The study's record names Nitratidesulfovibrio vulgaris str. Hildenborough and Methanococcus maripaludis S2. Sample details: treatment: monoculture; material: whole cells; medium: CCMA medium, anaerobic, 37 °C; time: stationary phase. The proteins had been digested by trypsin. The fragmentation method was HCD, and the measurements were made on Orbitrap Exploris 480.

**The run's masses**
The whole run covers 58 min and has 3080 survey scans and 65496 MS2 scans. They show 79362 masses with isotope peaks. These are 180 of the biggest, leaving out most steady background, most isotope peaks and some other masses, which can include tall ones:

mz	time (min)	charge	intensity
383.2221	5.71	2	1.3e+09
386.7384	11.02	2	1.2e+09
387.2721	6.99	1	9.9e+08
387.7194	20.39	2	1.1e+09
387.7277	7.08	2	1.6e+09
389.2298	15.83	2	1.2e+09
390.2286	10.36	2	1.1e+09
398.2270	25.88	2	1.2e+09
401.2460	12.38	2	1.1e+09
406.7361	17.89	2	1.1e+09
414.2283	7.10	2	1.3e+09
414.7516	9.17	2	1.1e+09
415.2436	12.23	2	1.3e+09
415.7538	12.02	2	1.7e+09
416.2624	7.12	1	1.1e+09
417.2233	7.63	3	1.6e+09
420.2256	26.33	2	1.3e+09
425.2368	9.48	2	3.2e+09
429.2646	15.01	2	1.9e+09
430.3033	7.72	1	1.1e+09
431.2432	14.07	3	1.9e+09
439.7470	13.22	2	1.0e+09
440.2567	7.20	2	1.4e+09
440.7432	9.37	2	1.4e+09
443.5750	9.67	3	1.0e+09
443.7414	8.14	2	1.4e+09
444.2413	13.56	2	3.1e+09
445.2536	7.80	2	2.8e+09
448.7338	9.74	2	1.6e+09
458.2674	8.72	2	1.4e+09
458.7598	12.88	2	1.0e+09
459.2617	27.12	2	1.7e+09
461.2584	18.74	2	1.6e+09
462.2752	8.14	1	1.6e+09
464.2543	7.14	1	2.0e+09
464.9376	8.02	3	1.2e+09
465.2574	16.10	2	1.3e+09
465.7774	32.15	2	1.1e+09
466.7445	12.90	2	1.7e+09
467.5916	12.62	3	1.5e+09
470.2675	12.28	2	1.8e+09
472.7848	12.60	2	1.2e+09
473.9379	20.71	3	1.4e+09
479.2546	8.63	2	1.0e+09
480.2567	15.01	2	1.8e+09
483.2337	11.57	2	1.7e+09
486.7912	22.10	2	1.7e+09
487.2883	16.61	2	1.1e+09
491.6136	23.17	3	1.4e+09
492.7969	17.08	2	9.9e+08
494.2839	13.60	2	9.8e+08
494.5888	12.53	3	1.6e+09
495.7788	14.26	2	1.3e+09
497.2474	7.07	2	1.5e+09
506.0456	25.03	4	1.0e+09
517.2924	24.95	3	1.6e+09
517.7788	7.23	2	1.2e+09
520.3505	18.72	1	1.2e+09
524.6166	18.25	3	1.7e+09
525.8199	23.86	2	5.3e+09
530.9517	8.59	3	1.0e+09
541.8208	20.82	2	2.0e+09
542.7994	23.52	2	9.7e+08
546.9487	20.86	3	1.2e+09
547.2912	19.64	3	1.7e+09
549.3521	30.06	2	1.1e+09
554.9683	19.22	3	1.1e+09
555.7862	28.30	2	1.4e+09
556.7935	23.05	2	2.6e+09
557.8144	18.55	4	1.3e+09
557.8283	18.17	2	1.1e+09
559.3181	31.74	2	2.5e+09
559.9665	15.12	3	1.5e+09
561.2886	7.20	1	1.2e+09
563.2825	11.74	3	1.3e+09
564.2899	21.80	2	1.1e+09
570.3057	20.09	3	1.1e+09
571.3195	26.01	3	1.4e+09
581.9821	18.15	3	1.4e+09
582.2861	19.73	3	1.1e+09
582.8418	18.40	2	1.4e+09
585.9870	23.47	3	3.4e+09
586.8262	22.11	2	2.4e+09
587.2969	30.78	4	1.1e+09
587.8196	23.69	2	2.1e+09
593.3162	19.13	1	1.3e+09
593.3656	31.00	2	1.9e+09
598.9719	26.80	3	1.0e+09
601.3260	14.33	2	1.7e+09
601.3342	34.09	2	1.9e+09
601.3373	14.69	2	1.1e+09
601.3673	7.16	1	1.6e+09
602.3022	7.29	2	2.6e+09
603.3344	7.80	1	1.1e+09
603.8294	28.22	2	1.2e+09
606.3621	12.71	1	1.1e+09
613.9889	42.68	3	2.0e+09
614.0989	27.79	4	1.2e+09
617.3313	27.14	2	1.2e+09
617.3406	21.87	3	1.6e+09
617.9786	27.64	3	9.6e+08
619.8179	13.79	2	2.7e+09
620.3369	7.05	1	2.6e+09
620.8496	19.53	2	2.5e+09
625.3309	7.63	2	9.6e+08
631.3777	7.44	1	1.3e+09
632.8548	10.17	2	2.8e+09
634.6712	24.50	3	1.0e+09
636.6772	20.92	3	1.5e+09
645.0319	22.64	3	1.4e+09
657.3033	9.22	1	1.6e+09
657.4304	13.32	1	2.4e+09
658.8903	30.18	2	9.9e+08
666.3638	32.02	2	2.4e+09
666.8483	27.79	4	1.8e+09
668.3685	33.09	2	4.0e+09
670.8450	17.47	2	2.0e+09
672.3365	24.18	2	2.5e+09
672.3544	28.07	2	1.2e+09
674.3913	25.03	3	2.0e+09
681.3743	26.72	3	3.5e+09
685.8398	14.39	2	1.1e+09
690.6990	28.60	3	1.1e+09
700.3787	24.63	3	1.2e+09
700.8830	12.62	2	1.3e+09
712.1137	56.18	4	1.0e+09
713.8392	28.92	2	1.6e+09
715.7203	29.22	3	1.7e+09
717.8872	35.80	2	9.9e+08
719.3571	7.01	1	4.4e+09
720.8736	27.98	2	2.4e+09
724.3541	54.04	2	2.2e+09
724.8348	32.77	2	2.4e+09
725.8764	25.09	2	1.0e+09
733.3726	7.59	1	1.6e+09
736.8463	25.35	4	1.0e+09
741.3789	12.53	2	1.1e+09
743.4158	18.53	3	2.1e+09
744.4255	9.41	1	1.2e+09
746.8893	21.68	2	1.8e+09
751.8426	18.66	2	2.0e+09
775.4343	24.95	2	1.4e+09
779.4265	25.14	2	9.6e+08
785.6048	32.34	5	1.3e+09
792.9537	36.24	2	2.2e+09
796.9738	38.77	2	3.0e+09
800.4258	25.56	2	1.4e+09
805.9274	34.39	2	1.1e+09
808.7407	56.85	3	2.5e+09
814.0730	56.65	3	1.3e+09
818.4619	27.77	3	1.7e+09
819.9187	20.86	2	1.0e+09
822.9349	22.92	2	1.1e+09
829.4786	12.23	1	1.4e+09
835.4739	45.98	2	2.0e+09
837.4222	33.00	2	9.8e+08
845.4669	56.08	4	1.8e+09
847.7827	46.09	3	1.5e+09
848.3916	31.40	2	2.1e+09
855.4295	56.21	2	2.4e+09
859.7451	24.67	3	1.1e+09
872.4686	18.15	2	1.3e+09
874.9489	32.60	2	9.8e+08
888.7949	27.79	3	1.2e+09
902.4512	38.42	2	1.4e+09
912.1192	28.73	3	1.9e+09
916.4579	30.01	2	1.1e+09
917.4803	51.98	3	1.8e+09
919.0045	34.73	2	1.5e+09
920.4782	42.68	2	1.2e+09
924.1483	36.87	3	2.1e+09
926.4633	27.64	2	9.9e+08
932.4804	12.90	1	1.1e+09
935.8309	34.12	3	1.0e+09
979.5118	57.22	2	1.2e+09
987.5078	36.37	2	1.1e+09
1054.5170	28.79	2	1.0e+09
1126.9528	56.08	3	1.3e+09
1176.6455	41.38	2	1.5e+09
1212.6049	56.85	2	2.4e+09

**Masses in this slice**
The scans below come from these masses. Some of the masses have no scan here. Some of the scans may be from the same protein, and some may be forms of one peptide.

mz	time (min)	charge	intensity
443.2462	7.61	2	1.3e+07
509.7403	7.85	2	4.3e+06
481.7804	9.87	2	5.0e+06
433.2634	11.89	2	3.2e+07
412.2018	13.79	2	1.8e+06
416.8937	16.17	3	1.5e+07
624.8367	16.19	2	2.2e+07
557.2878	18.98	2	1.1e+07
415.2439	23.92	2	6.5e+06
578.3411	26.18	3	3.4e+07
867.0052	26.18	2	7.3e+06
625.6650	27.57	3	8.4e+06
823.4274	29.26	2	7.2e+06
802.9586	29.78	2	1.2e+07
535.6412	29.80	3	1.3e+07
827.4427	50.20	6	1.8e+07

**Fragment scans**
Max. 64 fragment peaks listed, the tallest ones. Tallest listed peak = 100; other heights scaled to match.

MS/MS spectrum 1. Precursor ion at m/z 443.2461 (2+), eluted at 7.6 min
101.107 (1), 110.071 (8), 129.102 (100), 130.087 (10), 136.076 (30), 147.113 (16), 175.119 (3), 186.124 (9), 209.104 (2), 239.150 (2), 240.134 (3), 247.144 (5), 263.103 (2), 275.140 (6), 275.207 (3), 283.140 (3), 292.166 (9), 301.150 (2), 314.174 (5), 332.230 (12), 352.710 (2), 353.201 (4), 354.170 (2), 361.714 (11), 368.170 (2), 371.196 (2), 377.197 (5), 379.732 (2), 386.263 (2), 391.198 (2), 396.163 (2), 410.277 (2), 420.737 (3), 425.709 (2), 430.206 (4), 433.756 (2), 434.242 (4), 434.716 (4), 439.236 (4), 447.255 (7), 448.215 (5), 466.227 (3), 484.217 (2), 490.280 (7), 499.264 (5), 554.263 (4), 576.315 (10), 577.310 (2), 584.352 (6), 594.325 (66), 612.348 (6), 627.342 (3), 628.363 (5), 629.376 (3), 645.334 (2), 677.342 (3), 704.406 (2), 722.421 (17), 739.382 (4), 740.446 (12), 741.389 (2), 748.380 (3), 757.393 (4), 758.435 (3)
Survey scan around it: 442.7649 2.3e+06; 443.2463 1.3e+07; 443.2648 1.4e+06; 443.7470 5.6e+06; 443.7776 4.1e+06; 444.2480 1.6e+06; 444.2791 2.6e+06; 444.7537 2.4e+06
Matches:
#1 YKFDGKK	99%
Protein: Putative flavodoxin (MMP0433, Q6M039)
Ion assignments:
147.113	y1
275.207	y2
332.230	y3
447.255	y4
594.325	y5
722.421	y6
361.714	y6++
292.166	b2
439.236	b3
554.263	b4
739.382	b6
129.102	y1-H2O
130.087	y1-NH3
576.315	y5-H2O
704.406	y6-H2O
352.710	y6-H2O++
353.201	y6-NH3++
275.140	b2-NH3
434.242	precursor-H2O++
186.124	int. GK
263.103	int. FD
301.150	int. DGK
391.198	int. KFD
101.107	imm. K
136.076	imm. Y

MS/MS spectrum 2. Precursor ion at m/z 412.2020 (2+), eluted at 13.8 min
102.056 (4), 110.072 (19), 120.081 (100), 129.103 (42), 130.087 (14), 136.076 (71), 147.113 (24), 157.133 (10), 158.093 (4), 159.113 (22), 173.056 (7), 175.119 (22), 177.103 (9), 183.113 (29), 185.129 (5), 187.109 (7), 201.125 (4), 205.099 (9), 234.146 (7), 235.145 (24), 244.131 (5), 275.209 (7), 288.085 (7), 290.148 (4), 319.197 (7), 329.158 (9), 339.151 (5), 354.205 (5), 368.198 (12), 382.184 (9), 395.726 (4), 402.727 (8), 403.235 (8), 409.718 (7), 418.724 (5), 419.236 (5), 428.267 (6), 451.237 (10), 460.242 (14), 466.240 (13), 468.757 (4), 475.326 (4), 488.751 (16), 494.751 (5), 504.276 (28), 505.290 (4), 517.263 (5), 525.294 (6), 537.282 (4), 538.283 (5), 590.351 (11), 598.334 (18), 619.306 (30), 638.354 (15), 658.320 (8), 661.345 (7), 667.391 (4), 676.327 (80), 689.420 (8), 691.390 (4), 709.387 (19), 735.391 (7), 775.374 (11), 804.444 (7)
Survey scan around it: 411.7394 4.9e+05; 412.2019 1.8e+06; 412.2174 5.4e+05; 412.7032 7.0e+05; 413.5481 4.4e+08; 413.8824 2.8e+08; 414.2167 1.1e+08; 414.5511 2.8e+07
Matches:
#1 FGDTIDR	99%
Protein: 4Fe-4S ferredoxin-type domain-containing protein (MMP0078, Q6M140)
Ion assignments:
175.119	y1
290.148	y2
403.235	y3
504.276	y4
619.306	y5
676.327	y6
205.099	b2
158.093	y1-NH3
244.131	y4-NH3++
658.320	y6-H2O
177.103	a2
120.081	imm. F

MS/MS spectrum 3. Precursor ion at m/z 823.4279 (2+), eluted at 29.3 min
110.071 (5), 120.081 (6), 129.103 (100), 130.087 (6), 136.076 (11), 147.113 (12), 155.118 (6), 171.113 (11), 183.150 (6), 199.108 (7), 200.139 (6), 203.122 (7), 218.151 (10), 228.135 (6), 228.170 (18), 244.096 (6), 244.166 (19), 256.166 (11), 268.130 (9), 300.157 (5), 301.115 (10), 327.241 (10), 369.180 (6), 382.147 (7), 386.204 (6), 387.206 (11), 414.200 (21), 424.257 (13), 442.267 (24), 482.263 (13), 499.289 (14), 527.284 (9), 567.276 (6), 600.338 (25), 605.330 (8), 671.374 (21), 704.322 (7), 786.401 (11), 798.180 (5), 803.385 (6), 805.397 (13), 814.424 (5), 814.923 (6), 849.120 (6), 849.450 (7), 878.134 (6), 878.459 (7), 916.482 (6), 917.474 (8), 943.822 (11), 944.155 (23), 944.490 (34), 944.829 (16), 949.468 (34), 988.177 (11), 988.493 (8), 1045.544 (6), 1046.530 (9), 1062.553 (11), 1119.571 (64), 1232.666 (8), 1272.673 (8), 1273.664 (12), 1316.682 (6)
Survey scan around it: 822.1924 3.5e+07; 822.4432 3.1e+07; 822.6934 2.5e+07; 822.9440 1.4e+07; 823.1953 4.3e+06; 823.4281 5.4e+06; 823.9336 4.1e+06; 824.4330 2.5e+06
Matches:
#1 IGENIGIYDAPNLEK	99%
Protein: 4Fe-4S ferredoxin-type domain-containing protein (MMP0078, Q6M140)
Ion assignments:
147.113	y1
600.338	y5
671.374	y6
786.401	y7
949.468	y8
1062.553	y9
1119.571	y10
1232.666	y11
171.113	b2
300.157	b3
414.200	b4
527.284	b5
129.103	y1-H2O
130.087	y1-NH3
567.276	b6-NH3
386.204	a4
499.289	a5
814.424	precursor-H2O++
301.115	int. GEN
136.076	imm. Y
814.923	precursor-H2O++ isotope

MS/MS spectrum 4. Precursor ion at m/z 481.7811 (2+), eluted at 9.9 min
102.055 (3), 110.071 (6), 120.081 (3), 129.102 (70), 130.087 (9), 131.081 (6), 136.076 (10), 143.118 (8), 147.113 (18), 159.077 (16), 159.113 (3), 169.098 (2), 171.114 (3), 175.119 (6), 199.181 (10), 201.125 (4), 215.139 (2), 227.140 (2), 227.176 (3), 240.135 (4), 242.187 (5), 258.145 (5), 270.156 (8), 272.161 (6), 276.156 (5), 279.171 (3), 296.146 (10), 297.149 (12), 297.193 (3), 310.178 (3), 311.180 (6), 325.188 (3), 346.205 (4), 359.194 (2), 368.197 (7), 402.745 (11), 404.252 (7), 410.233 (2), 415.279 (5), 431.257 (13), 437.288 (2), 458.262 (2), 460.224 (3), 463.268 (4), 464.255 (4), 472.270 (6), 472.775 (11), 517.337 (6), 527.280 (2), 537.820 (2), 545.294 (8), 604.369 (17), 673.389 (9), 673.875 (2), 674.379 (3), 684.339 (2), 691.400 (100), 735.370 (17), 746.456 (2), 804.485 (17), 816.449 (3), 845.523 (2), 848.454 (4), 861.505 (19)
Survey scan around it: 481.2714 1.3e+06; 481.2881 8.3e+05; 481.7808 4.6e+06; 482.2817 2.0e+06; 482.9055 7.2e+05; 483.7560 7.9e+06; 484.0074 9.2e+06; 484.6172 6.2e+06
Matches:
#1 TGISSLKEK	99%
Protein: 4Fe-4S ferredoxin-type domain-containing protein (MMP0078, Q6M140)
Ion assignments:
147.113	y1
276.156	y2
404.252	y3
517.337	y4
604.369	y5
691.400	y6
346.205	y6++
804.485	y7
402.745	y7++
861.505	y8
431.257	y8++
159.077	b2
272.161	b3
359.194	b4
816.449	b8
129.102	y1-H2O
130.087	y1-NH3
258.145	y2-H2O
673.389	y6-H2O
674.379	y6-NH3
131.081	a2
472.775	precursor-H2O++
143.118	int. GI-CO
171.114	int. GI
201.125	int. IS
242.187	int. LK
458.262	int. SLKE
102.055	imm. E

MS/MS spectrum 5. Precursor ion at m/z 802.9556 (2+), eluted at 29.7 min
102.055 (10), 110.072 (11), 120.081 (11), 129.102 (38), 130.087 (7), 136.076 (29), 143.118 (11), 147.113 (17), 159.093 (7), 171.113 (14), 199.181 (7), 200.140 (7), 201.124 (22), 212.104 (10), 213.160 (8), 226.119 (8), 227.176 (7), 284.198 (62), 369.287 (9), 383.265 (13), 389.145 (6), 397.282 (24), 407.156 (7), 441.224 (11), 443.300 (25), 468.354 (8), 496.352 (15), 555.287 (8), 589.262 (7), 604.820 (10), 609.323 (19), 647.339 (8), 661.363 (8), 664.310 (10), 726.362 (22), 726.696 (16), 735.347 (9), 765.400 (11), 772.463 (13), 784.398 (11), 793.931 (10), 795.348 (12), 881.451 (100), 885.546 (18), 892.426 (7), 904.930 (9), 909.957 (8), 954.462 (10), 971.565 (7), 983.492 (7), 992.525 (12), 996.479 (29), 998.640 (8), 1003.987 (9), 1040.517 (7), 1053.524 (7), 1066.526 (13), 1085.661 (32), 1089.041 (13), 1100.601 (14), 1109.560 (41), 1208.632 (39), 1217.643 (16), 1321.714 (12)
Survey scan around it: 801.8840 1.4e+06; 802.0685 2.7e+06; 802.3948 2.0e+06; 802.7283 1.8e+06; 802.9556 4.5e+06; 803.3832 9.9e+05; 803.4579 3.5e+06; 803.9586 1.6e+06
Matches:
#1 GLLIVLDPHNSEVAK	99%
Protein: Transcription elongation factor Spt4 (rpoE2, Q6M031)
Ion assignments:
147.113	y1
647.339	y6
784.398	y7
881.451	y8
996.479	y9
1109.560	y10
555.287	y10++
1208.632	y11
604.820	y11++
1321.714	y12
661.363	y12++
171.113	b2
284.198	b3
397.282	b4
496.352	b5
129.102	y1-H2O
130.087	y1-NH3
200.140	y2-H2O
201.124	y2-NH3
143.118	a2
369.287	a4
468.354	a5
199.181	int. LL-CO
213.160	int. IV
227.176	int. LL
664.310	int. PHNSEV
102.055	imm. E
110.072	imm. H

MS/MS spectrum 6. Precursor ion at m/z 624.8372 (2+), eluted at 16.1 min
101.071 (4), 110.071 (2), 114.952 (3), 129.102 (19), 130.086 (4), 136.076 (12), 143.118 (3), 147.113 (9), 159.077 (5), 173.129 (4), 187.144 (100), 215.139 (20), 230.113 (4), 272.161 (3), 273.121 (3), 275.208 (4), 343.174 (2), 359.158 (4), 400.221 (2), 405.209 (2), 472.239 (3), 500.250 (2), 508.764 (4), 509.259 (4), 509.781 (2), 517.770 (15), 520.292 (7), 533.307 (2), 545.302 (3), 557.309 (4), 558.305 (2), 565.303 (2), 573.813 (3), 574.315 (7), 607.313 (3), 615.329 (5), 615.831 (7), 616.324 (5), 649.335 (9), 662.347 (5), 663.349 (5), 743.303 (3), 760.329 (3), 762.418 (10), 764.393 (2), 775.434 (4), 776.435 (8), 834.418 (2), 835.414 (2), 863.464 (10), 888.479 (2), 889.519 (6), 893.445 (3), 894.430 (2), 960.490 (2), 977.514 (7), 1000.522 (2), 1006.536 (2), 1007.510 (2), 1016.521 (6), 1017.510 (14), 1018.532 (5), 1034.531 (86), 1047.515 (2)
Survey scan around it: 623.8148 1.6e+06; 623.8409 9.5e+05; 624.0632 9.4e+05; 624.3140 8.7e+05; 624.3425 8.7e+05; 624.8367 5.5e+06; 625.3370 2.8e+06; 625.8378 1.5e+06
Matches:
#1 TIGNTLENMKK	99%
Protein: Putative flavodoxin (MMP0433, Q6M039)
Ion assignments:
147.113	y1
275.208	y2
520.292	y4
649.335	y5
762.418	y6
863.464	y7
977.514	y8
1034.531	y9
517.770	y9++
574.315	y10++
215.139	b2
272.161	b3
129.102	y1-H2O
130.086	y1-NH3
960.490	y8-NH3
1016.521	y9-H2O
1017.510	y9-NH3
508.764	y9-H2O++
509.259	y9-NH3++
565.303	y10-H2O++
187.144	a2
615.831	precursor-H2O++
616.324	precursor-NH3++
273.121	int. GNT

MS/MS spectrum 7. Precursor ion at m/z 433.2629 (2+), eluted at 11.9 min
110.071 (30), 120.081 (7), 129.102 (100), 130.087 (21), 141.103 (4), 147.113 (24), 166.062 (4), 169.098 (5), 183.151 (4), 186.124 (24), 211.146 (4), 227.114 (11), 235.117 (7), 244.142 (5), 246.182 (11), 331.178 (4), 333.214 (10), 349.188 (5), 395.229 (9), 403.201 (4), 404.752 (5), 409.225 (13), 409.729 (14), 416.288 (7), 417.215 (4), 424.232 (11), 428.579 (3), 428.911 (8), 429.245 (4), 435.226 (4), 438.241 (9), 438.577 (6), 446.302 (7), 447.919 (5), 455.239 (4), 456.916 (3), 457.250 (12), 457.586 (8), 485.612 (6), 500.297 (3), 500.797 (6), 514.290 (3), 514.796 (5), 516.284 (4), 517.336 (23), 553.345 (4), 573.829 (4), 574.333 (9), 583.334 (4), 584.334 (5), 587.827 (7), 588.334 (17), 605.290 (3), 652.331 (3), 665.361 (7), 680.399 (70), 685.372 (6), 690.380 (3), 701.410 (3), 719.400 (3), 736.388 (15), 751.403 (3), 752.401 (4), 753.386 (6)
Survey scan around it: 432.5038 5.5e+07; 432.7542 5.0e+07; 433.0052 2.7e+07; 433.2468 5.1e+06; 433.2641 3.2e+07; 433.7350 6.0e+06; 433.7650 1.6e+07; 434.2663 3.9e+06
Matches:
#1 GKYALSVK	99%
Protein: Transcription elongation factor Spt4 (rpoE2, Q6M031)
Ion assignments:
147.113	y1
246.182	y2
333.214	y3
446.302	y4
517.336	y5
680.399	y6
404.752	y7++
186.124	b2
349.188	b3
129.102	y1-H2O
130.087	y1-NH3
169.098	b2-NH3
331.178	b3-H2O
403.201	b4-NH3
516.284	b5-NH3
435.226	int. YALS
Probably mixed in: SRPNKPHPLFHGLVK (4+, m/z 432.50): b2 244.142, y4 416.288, b4 455.239, y5 553.345, b5 583.334

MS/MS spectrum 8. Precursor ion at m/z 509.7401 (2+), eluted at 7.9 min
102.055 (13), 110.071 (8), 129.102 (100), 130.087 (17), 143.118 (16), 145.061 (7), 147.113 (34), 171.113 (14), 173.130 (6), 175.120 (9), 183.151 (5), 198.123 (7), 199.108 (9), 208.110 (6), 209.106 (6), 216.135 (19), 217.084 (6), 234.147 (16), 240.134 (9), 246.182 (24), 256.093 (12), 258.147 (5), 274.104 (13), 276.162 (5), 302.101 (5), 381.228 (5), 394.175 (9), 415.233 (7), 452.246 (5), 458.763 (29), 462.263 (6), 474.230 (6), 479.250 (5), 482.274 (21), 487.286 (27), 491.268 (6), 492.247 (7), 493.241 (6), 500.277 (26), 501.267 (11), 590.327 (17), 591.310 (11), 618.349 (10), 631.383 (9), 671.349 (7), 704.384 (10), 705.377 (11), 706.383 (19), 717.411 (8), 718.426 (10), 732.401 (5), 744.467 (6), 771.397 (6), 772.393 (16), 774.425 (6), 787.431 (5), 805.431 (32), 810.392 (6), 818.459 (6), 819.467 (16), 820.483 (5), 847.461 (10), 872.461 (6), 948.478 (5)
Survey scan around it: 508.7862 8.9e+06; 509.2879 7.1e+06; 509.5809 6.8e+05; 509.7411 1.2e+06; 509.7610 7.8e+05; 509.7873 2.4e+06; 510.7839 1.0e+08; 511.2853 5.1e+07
Matches: no confident match

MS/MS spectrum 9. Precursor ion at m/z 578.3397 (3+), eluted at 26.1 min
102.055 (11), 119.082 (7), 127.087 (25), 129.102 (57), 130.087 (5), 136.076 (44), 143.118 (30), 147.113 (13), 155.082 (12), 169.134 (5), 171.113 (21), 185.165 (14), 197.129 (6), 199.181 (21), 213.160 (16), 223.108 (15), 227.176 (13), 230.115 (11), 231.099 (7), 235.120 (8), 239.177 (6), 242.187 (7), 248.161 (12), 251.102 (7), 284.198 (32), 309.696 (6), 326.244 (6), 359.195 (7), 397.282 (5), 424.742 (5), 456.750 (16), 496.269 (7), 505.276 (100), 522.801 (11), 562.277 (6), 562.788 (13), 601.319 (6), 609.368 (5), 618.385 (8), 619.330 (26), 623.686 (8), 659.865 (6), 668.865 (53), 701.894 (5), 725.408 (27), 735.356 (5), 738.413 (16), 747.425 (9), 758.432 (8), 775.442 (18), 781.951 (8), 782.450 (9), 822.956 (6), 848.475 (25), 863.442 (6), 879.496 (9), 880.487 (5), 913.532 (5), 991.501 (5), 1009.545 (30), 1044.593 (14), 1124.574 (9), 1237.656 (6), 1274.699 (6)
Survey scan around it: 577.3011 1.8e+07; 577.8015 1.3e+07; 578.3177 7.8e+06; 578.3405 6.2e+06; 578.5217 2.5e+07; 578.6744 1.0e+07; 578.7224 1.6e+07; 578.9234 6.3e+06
Against scan 5, the neutral mass is about 128.10 Da heavier. Recurring here: scan 5's b2, b3, b4 and y1. Shifted by that mass, divided by the ion's charge: that scan's y8 to 1009.545 (y9 here), y9 to 1124.574 (y10 here), y10 to 1237.656 (y11 here), y10++ to 619.330 (y11++ here), y11++ to 668.865 (y12++ here).
Matches:
#1 GLLIVLDPHNSEVAKK	99%
Protein: Transcription elongation factor Spt4 (rpoE2, Q6M031)
Ion assignments:
147.113	y1
456.750	y8++
1009.545	y9
505.276	y9++
1124.574	y10
562.788	y10++
1237.656	y11
619.330	y11++
668.865	y12++
725.408	y13++
781.951	y14++
171.113	b2
284.198	b3
397.282	b4
129.102	y1-H2O
130.087	y1-NH3
496.269	y9-H2O++
659.865	y12-H2O++
143.118	a2
185.165	int. IV-CO
199.181	int. LL-CO
213.160	int. IV
227.176	int. LL
235.120	int. PH
326.244	int. LIV
102.055	imm. E
782.450	y14++ isotope
Probably mixed in: GPVKINEYTQIELKTEPVTELKETK (5+, m/z 578.32): b2 155.082, y2 248.161, y5 618.385, b7 738.413, y6 747.425, y7 848.475, y9 1044.593

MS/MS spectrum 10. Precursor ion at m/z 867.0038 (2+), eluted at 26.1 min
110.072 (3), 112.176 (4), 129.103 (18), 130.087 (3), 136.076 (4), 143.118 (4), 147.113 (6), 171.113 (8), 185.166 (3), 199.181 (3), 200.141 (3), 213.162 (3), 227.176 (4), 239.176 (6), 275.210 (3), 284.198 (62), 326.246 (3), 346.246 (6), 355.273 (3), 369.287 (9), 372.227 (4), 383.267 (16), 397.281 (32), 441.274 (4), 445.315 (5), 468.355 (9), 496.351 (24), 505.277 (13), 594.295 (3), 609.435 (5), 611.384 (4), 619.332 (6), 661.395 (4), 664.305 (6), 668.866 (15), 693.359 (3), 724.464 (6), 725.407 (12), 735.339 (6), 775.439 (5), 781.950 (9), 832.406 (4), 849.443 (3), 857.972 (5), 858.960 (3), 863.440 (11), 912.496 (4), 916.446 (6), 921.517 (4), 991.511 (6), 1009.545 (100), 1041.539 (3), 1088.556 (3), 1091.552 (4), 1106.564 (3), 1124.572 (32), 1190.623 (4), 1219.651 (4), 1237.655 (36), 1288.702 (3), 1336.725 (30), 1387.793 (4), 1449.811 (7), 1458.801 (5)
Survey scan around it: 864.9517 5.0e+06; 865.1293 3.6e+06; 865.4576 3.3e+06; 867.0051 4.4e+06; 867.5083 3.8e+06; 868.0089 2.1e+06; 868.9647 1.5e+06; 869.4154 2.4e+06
The same neutral mass as scan 9, in a different charge state and at about the same time. Recurring here: that scan's y9, y9++, y10, y11, y11++, y12++, y13++ and y14++.
Matches:
#1 GLLIVLDPHNSEVAKK	99%
Protein: Transcription elongation factor Spt4 (rpoE2, Q6M031)
Ion assignments:
147.113	y1
275.210	y2
346.246	y3
445.315	y4
661.395	y6
775.439	y7
912.496	y8
1009.545	y9
505.277	y9++
1124.572	y10
1237.655	y11
619.332	y11++
1336.725	y12
668.866	y12++
1449.811	y13
725.407	y13++
781.950	y14++
171.113	b2
284.198	b3
397.281	b4
496.351	b5
609.435	b6
724.464	b7
1288.702	b12
1458.801	b14
129.103	y1-H2O
130.087	y1-NH3
1106.564	y10-H2O
1219.651	y11-H2O
143.118	a2
369.287	a4
468.355	a5
185.166	int. IV-CO
199.181	int. LL-CO
200.141	int. AK
213.162	int. IV
227.176	int. LL
326.246	int. LIV
441.274	int. IVLD
664.305	int. PHNSEV
110.072	imm. H

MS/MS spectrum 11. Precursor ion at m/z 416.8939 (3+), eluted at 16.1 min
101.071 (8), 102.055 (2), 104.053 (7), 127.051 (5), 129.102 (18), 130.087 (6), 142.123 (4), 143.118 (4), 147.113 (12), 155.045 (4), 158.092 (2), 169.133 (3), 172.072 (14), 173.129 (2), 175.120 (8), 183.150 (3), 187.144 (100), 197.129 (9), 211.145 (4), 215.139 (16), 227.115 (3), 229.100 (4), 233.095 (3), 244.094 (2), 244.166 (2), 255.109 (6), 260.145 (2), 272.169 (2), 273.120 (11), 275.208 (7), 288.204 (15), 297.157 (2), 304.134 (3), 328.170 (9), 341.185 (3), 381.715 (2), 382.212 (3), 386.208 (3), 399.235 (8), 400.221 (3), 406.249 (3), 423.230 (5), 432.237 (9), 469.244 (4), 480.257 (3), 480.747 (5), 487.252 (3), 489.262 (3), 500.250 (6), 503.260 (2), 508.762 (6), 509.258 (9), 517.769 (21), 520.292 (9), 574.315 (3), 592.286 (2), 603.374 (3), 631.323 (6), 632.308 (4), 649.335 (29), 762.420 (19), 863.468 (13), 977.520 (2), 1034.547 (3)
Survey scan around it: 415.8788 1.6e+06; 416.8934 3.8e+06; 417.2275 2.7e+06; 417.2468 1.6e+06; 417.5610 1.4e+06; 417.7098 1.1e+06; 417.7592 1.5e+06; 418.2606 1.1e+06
The same neutral mass as scan 6, in a different charge state and at about the same time. Recurring here: scan 6's y1, y2, y4, y5, y6, y7, y9++ and y10++.
Matches:
#1 TIGNTLENMKK	99%
Protein: Putative flavodoxin (MMP0433, Q6M039)
Ion assignments:
147.113	y1
275.208	y2
406.249	y3
520.292	y4
649.335	y5
762.420	y6
381.715	y6++
863.468	y7
432.237	y7++
489.262	y8++
517.769	y9++
574.315	y10++
215.139	b2
386.208	b4
487.252	b5
129.102	y1-H2O
130.087	y1-NH3
631.323	y5-H2O
632.308	y5-NH3
423.230	y7-H2O++
480.257	y8-H2O++
480.747	y8-NH3++
508.762	y9-H2O++
509.258	y9-NH3++
197.129	b2-H2O
469.244	b5-H2O
187.144	a2
244.166	a3
172.072	int. GN
244.094	int. EN
255.109	int. GNT-H2O
260.145	int. MK
273.120	int. GNT
102.055	imm. E
104.053	imm. M

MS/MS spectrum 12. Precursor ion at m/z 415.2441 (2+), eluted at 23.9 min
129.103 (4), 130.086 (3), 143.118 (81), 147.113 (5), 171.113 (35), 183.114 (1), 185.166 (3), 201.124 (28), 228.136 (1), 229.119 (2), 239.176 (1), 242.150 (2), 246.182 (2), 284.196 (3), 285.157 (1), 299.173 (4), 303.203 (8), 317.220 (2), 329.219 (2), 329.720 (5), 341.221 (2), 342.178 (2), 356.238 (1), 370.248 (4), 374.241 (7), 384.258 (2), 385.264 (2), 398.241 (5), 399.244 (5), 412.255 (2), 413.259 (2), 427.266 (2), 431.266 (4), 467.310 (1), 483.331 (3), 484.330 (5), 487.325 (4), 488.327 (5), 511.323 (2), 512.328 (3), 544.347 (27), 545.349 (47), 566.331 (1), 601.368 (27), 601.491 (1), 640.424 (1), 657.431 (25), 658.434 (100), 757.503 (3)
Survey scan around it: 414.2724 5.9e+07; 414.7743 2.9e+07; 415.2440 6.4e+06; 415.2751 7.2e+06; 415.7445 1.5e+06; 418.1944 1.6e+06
Matches: none found

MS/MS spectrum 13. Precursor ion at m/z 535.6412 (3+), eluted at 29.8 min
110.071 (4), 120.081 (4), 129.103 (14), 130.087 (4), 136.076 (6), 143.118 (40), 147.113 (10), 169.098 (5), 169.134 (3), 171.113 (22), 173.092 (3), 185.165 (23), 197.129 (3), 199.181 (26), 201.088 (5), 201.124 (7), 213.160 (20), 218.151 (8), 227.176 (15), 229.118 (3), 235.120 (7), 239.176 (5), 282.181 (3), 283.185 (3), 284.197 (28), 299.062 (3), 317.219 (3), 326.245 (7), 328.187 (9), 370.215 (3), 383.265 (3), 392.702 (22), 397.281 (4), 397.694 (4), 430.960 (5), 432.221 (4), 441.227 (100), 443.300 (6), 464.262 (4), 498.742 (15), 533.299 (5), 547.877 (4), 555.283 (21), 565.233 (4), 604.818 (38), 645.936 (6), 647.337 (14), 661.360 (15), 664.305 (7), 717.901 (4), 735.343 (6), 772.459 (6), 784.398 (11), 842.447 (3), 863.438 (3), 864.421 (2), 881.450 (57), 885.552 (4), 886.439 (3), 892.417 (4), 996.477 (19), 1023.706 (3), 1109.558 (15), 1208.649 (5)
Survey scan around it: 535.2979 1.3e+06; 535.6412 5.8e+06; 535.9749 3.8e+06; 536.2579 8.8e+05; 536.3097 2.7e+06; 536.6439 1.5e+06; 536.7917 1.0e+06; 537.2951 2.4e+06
Same neutral mass as scan 5, at another charge and at about the same time. Shared peaks include that scan's y6, y7, y8, y9, y10, y10++, y11++ and y12++.
Matches:
#1 GLLIVLDPHNSEVAK	99%
Protein: Transcription elongation factor Spt4 (rpoE2, Q6M031)
Ion assignments:
147.113	y1
218.151	y2
317.219	y3
533.299	y5
647.337	y6
784.398	y7
392.702	y7++
881.450	y8
441.227	y8++
996.477	y9
498.742	y9++
1109.558	y10
555.283	y10++
604.818	y11++
661.360	y12++
717.901	y13++
171.113	b2
284.197	b3
397.281	b4
129.103	y1-H2O
130.087	y1-NH3
201.124	y2-NH3
863.438	y8-H2O
864.421	y8-NH3
432.221	y8-H2O++
143.118	a2
185.165	int. IV-CO
199.181	int. LL-CO
213.160	int. IV
227.176	int. LL
229.118	int. LD
235.120	int. PH
326.245	int. LIV
328.187	int. VLD
664.305	int. PHNSEV
110.071	imm. H

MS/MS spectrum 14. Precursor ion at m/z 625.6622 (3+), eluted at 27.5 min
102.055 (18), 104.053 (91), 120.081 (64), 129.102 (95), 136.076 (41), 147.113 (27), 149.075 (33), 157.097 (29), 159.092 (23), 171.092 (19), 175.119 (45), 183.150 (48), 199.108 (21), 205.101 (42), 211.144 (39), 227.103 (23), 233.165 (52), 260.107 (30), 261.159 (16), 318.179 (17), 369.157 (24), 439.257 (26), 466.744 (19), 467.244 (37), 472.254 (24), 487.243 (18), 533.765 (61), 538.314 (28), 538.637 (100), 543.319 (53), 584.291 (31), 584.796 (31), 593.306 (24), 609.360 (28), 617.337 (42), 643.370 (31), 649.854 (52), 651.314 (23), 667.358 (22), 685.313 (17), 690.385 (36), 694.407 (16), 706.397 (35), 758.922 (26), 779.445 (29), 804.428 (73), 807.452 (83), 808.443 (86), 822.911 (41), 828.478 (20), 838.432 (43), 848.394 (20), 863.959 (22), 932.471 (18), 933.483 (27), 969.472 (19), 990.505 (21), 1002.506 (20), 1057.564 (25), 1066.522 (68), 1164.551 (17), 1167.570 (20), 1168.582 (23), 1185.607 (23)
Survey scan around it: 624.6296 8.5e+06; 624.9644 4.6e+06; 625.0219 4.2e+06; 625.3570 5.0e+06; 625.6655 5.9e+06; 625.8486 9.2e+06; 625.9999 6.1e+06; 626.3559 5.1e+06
Matches:
#1 MQGFILQNDGKHFALR	99%
Protein: 4Fe-4S ferredoxin-type domain-containing protein (MMP0078, Q6M140)
Ion assignments:
175.119	y1
643.370	y5
828.478	y7
472.254	y8++
1057.564	y9
1185.607	y10
593.306	y10++
649.854	y11++
706.397	y12++
808.443	y14++
260.107	b2
932.471	b8
1168.582	y10-NH3
584.796	y10-NH3++
863.959	y15-NH3++
104.053	imm. M
120.081	imm. F

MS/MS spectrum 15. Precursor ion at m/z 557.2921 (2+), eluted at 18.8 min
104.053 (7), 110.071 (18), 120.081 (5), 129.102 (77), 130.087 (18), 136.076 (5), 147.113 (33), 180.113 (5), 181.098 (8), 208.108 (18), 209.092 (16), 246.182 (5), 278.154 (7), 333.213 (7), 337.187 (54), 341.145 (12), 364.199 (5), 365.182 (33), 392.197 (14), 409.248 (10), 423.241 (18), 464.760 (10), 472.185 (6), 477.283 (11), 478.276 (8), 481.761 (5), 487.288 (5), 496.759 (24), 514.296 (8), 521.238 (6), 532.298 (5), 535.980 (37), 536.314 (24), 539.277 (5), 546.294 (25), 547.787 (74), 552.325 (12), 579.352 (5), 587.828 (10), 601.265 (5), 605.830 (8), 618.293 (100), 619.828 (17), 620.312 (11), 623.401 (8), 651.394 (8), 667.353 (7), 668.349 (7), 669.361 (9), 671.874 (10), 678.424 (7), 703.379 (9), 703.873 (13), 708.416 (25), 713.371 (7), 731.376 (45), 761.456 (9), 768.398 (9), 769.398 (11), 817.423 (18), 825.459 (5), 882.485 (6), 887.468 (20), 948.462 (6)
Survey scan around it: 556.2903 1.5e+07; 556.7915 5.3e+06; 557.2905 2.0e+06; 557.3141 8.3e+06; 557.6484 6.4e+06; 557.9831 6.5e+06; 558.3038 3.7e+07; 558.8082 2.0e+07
Matches: no reliable match

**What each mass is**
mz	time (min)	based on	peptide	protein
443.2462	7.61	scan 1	YKFDGKK	Putative flavodoxin (Q6M039)
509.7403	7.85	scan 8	unknown	-
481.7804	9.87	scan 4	TGISSLKEK	4Fe-4S ferredoxin-type domain-containing protein (Q6M140)
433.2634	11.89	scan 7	GKYALSVK	rpoE2
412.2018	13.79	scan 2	FGDTIDR	4Fe-4S ferredoxin-type domain-containing protein (Q6M140)
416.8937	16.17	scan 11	TIGNTLENMKK	Putative flavodoxin (Q6M039)
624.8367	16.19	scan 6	TIGNTLENMKK	Putative flavodoxin (Q6M039)
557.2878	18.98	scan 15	unknown	-
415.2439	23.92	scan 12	unknown	-
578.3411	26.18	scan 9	GLLIVLDPHNSEVAKK	rpoE2
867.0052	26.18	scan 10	GLLIVLDPHNSEVAKK	rpoE2
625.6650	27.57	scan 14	MQGFILQNDGKHFALR	4Fe-4S ferredoxin-type domain-containing protein (Q6M140)
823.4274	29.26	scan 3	IGENIGIYDAPNLEK	4Fe-4S ferredoxin-type domain-containing protein (Q6M140)
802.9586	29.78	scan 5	GLLIVLDPHNSEVAK	rpoE2
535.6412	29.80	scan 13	GLLIVLDPHNSEVAK	rpoE2
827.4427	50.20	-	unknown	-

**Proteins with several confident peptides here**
- Scans 1, 6 and 11: 2 peptides of Putative flavodoxin (MMP0433, Q6M039). These scans cover residues 98-104 and 114-124 of its 164 residues.
- Scans 2, 3, 4 and 14: 4 peptides of 4Fe-4S ferredoxin-type domain-containing protein (MMP0078, Q6M140). These scans cover residues 11-26, 229-243 and 262-277 of its 281 residues.
- Scans 5, 7, 9, 10 and 13: 3 peptides of Transcription elongation factor Spt4 (rpoE2, Q6M031). These scans cover residues 29-44 and 51-58 of its 58 residues.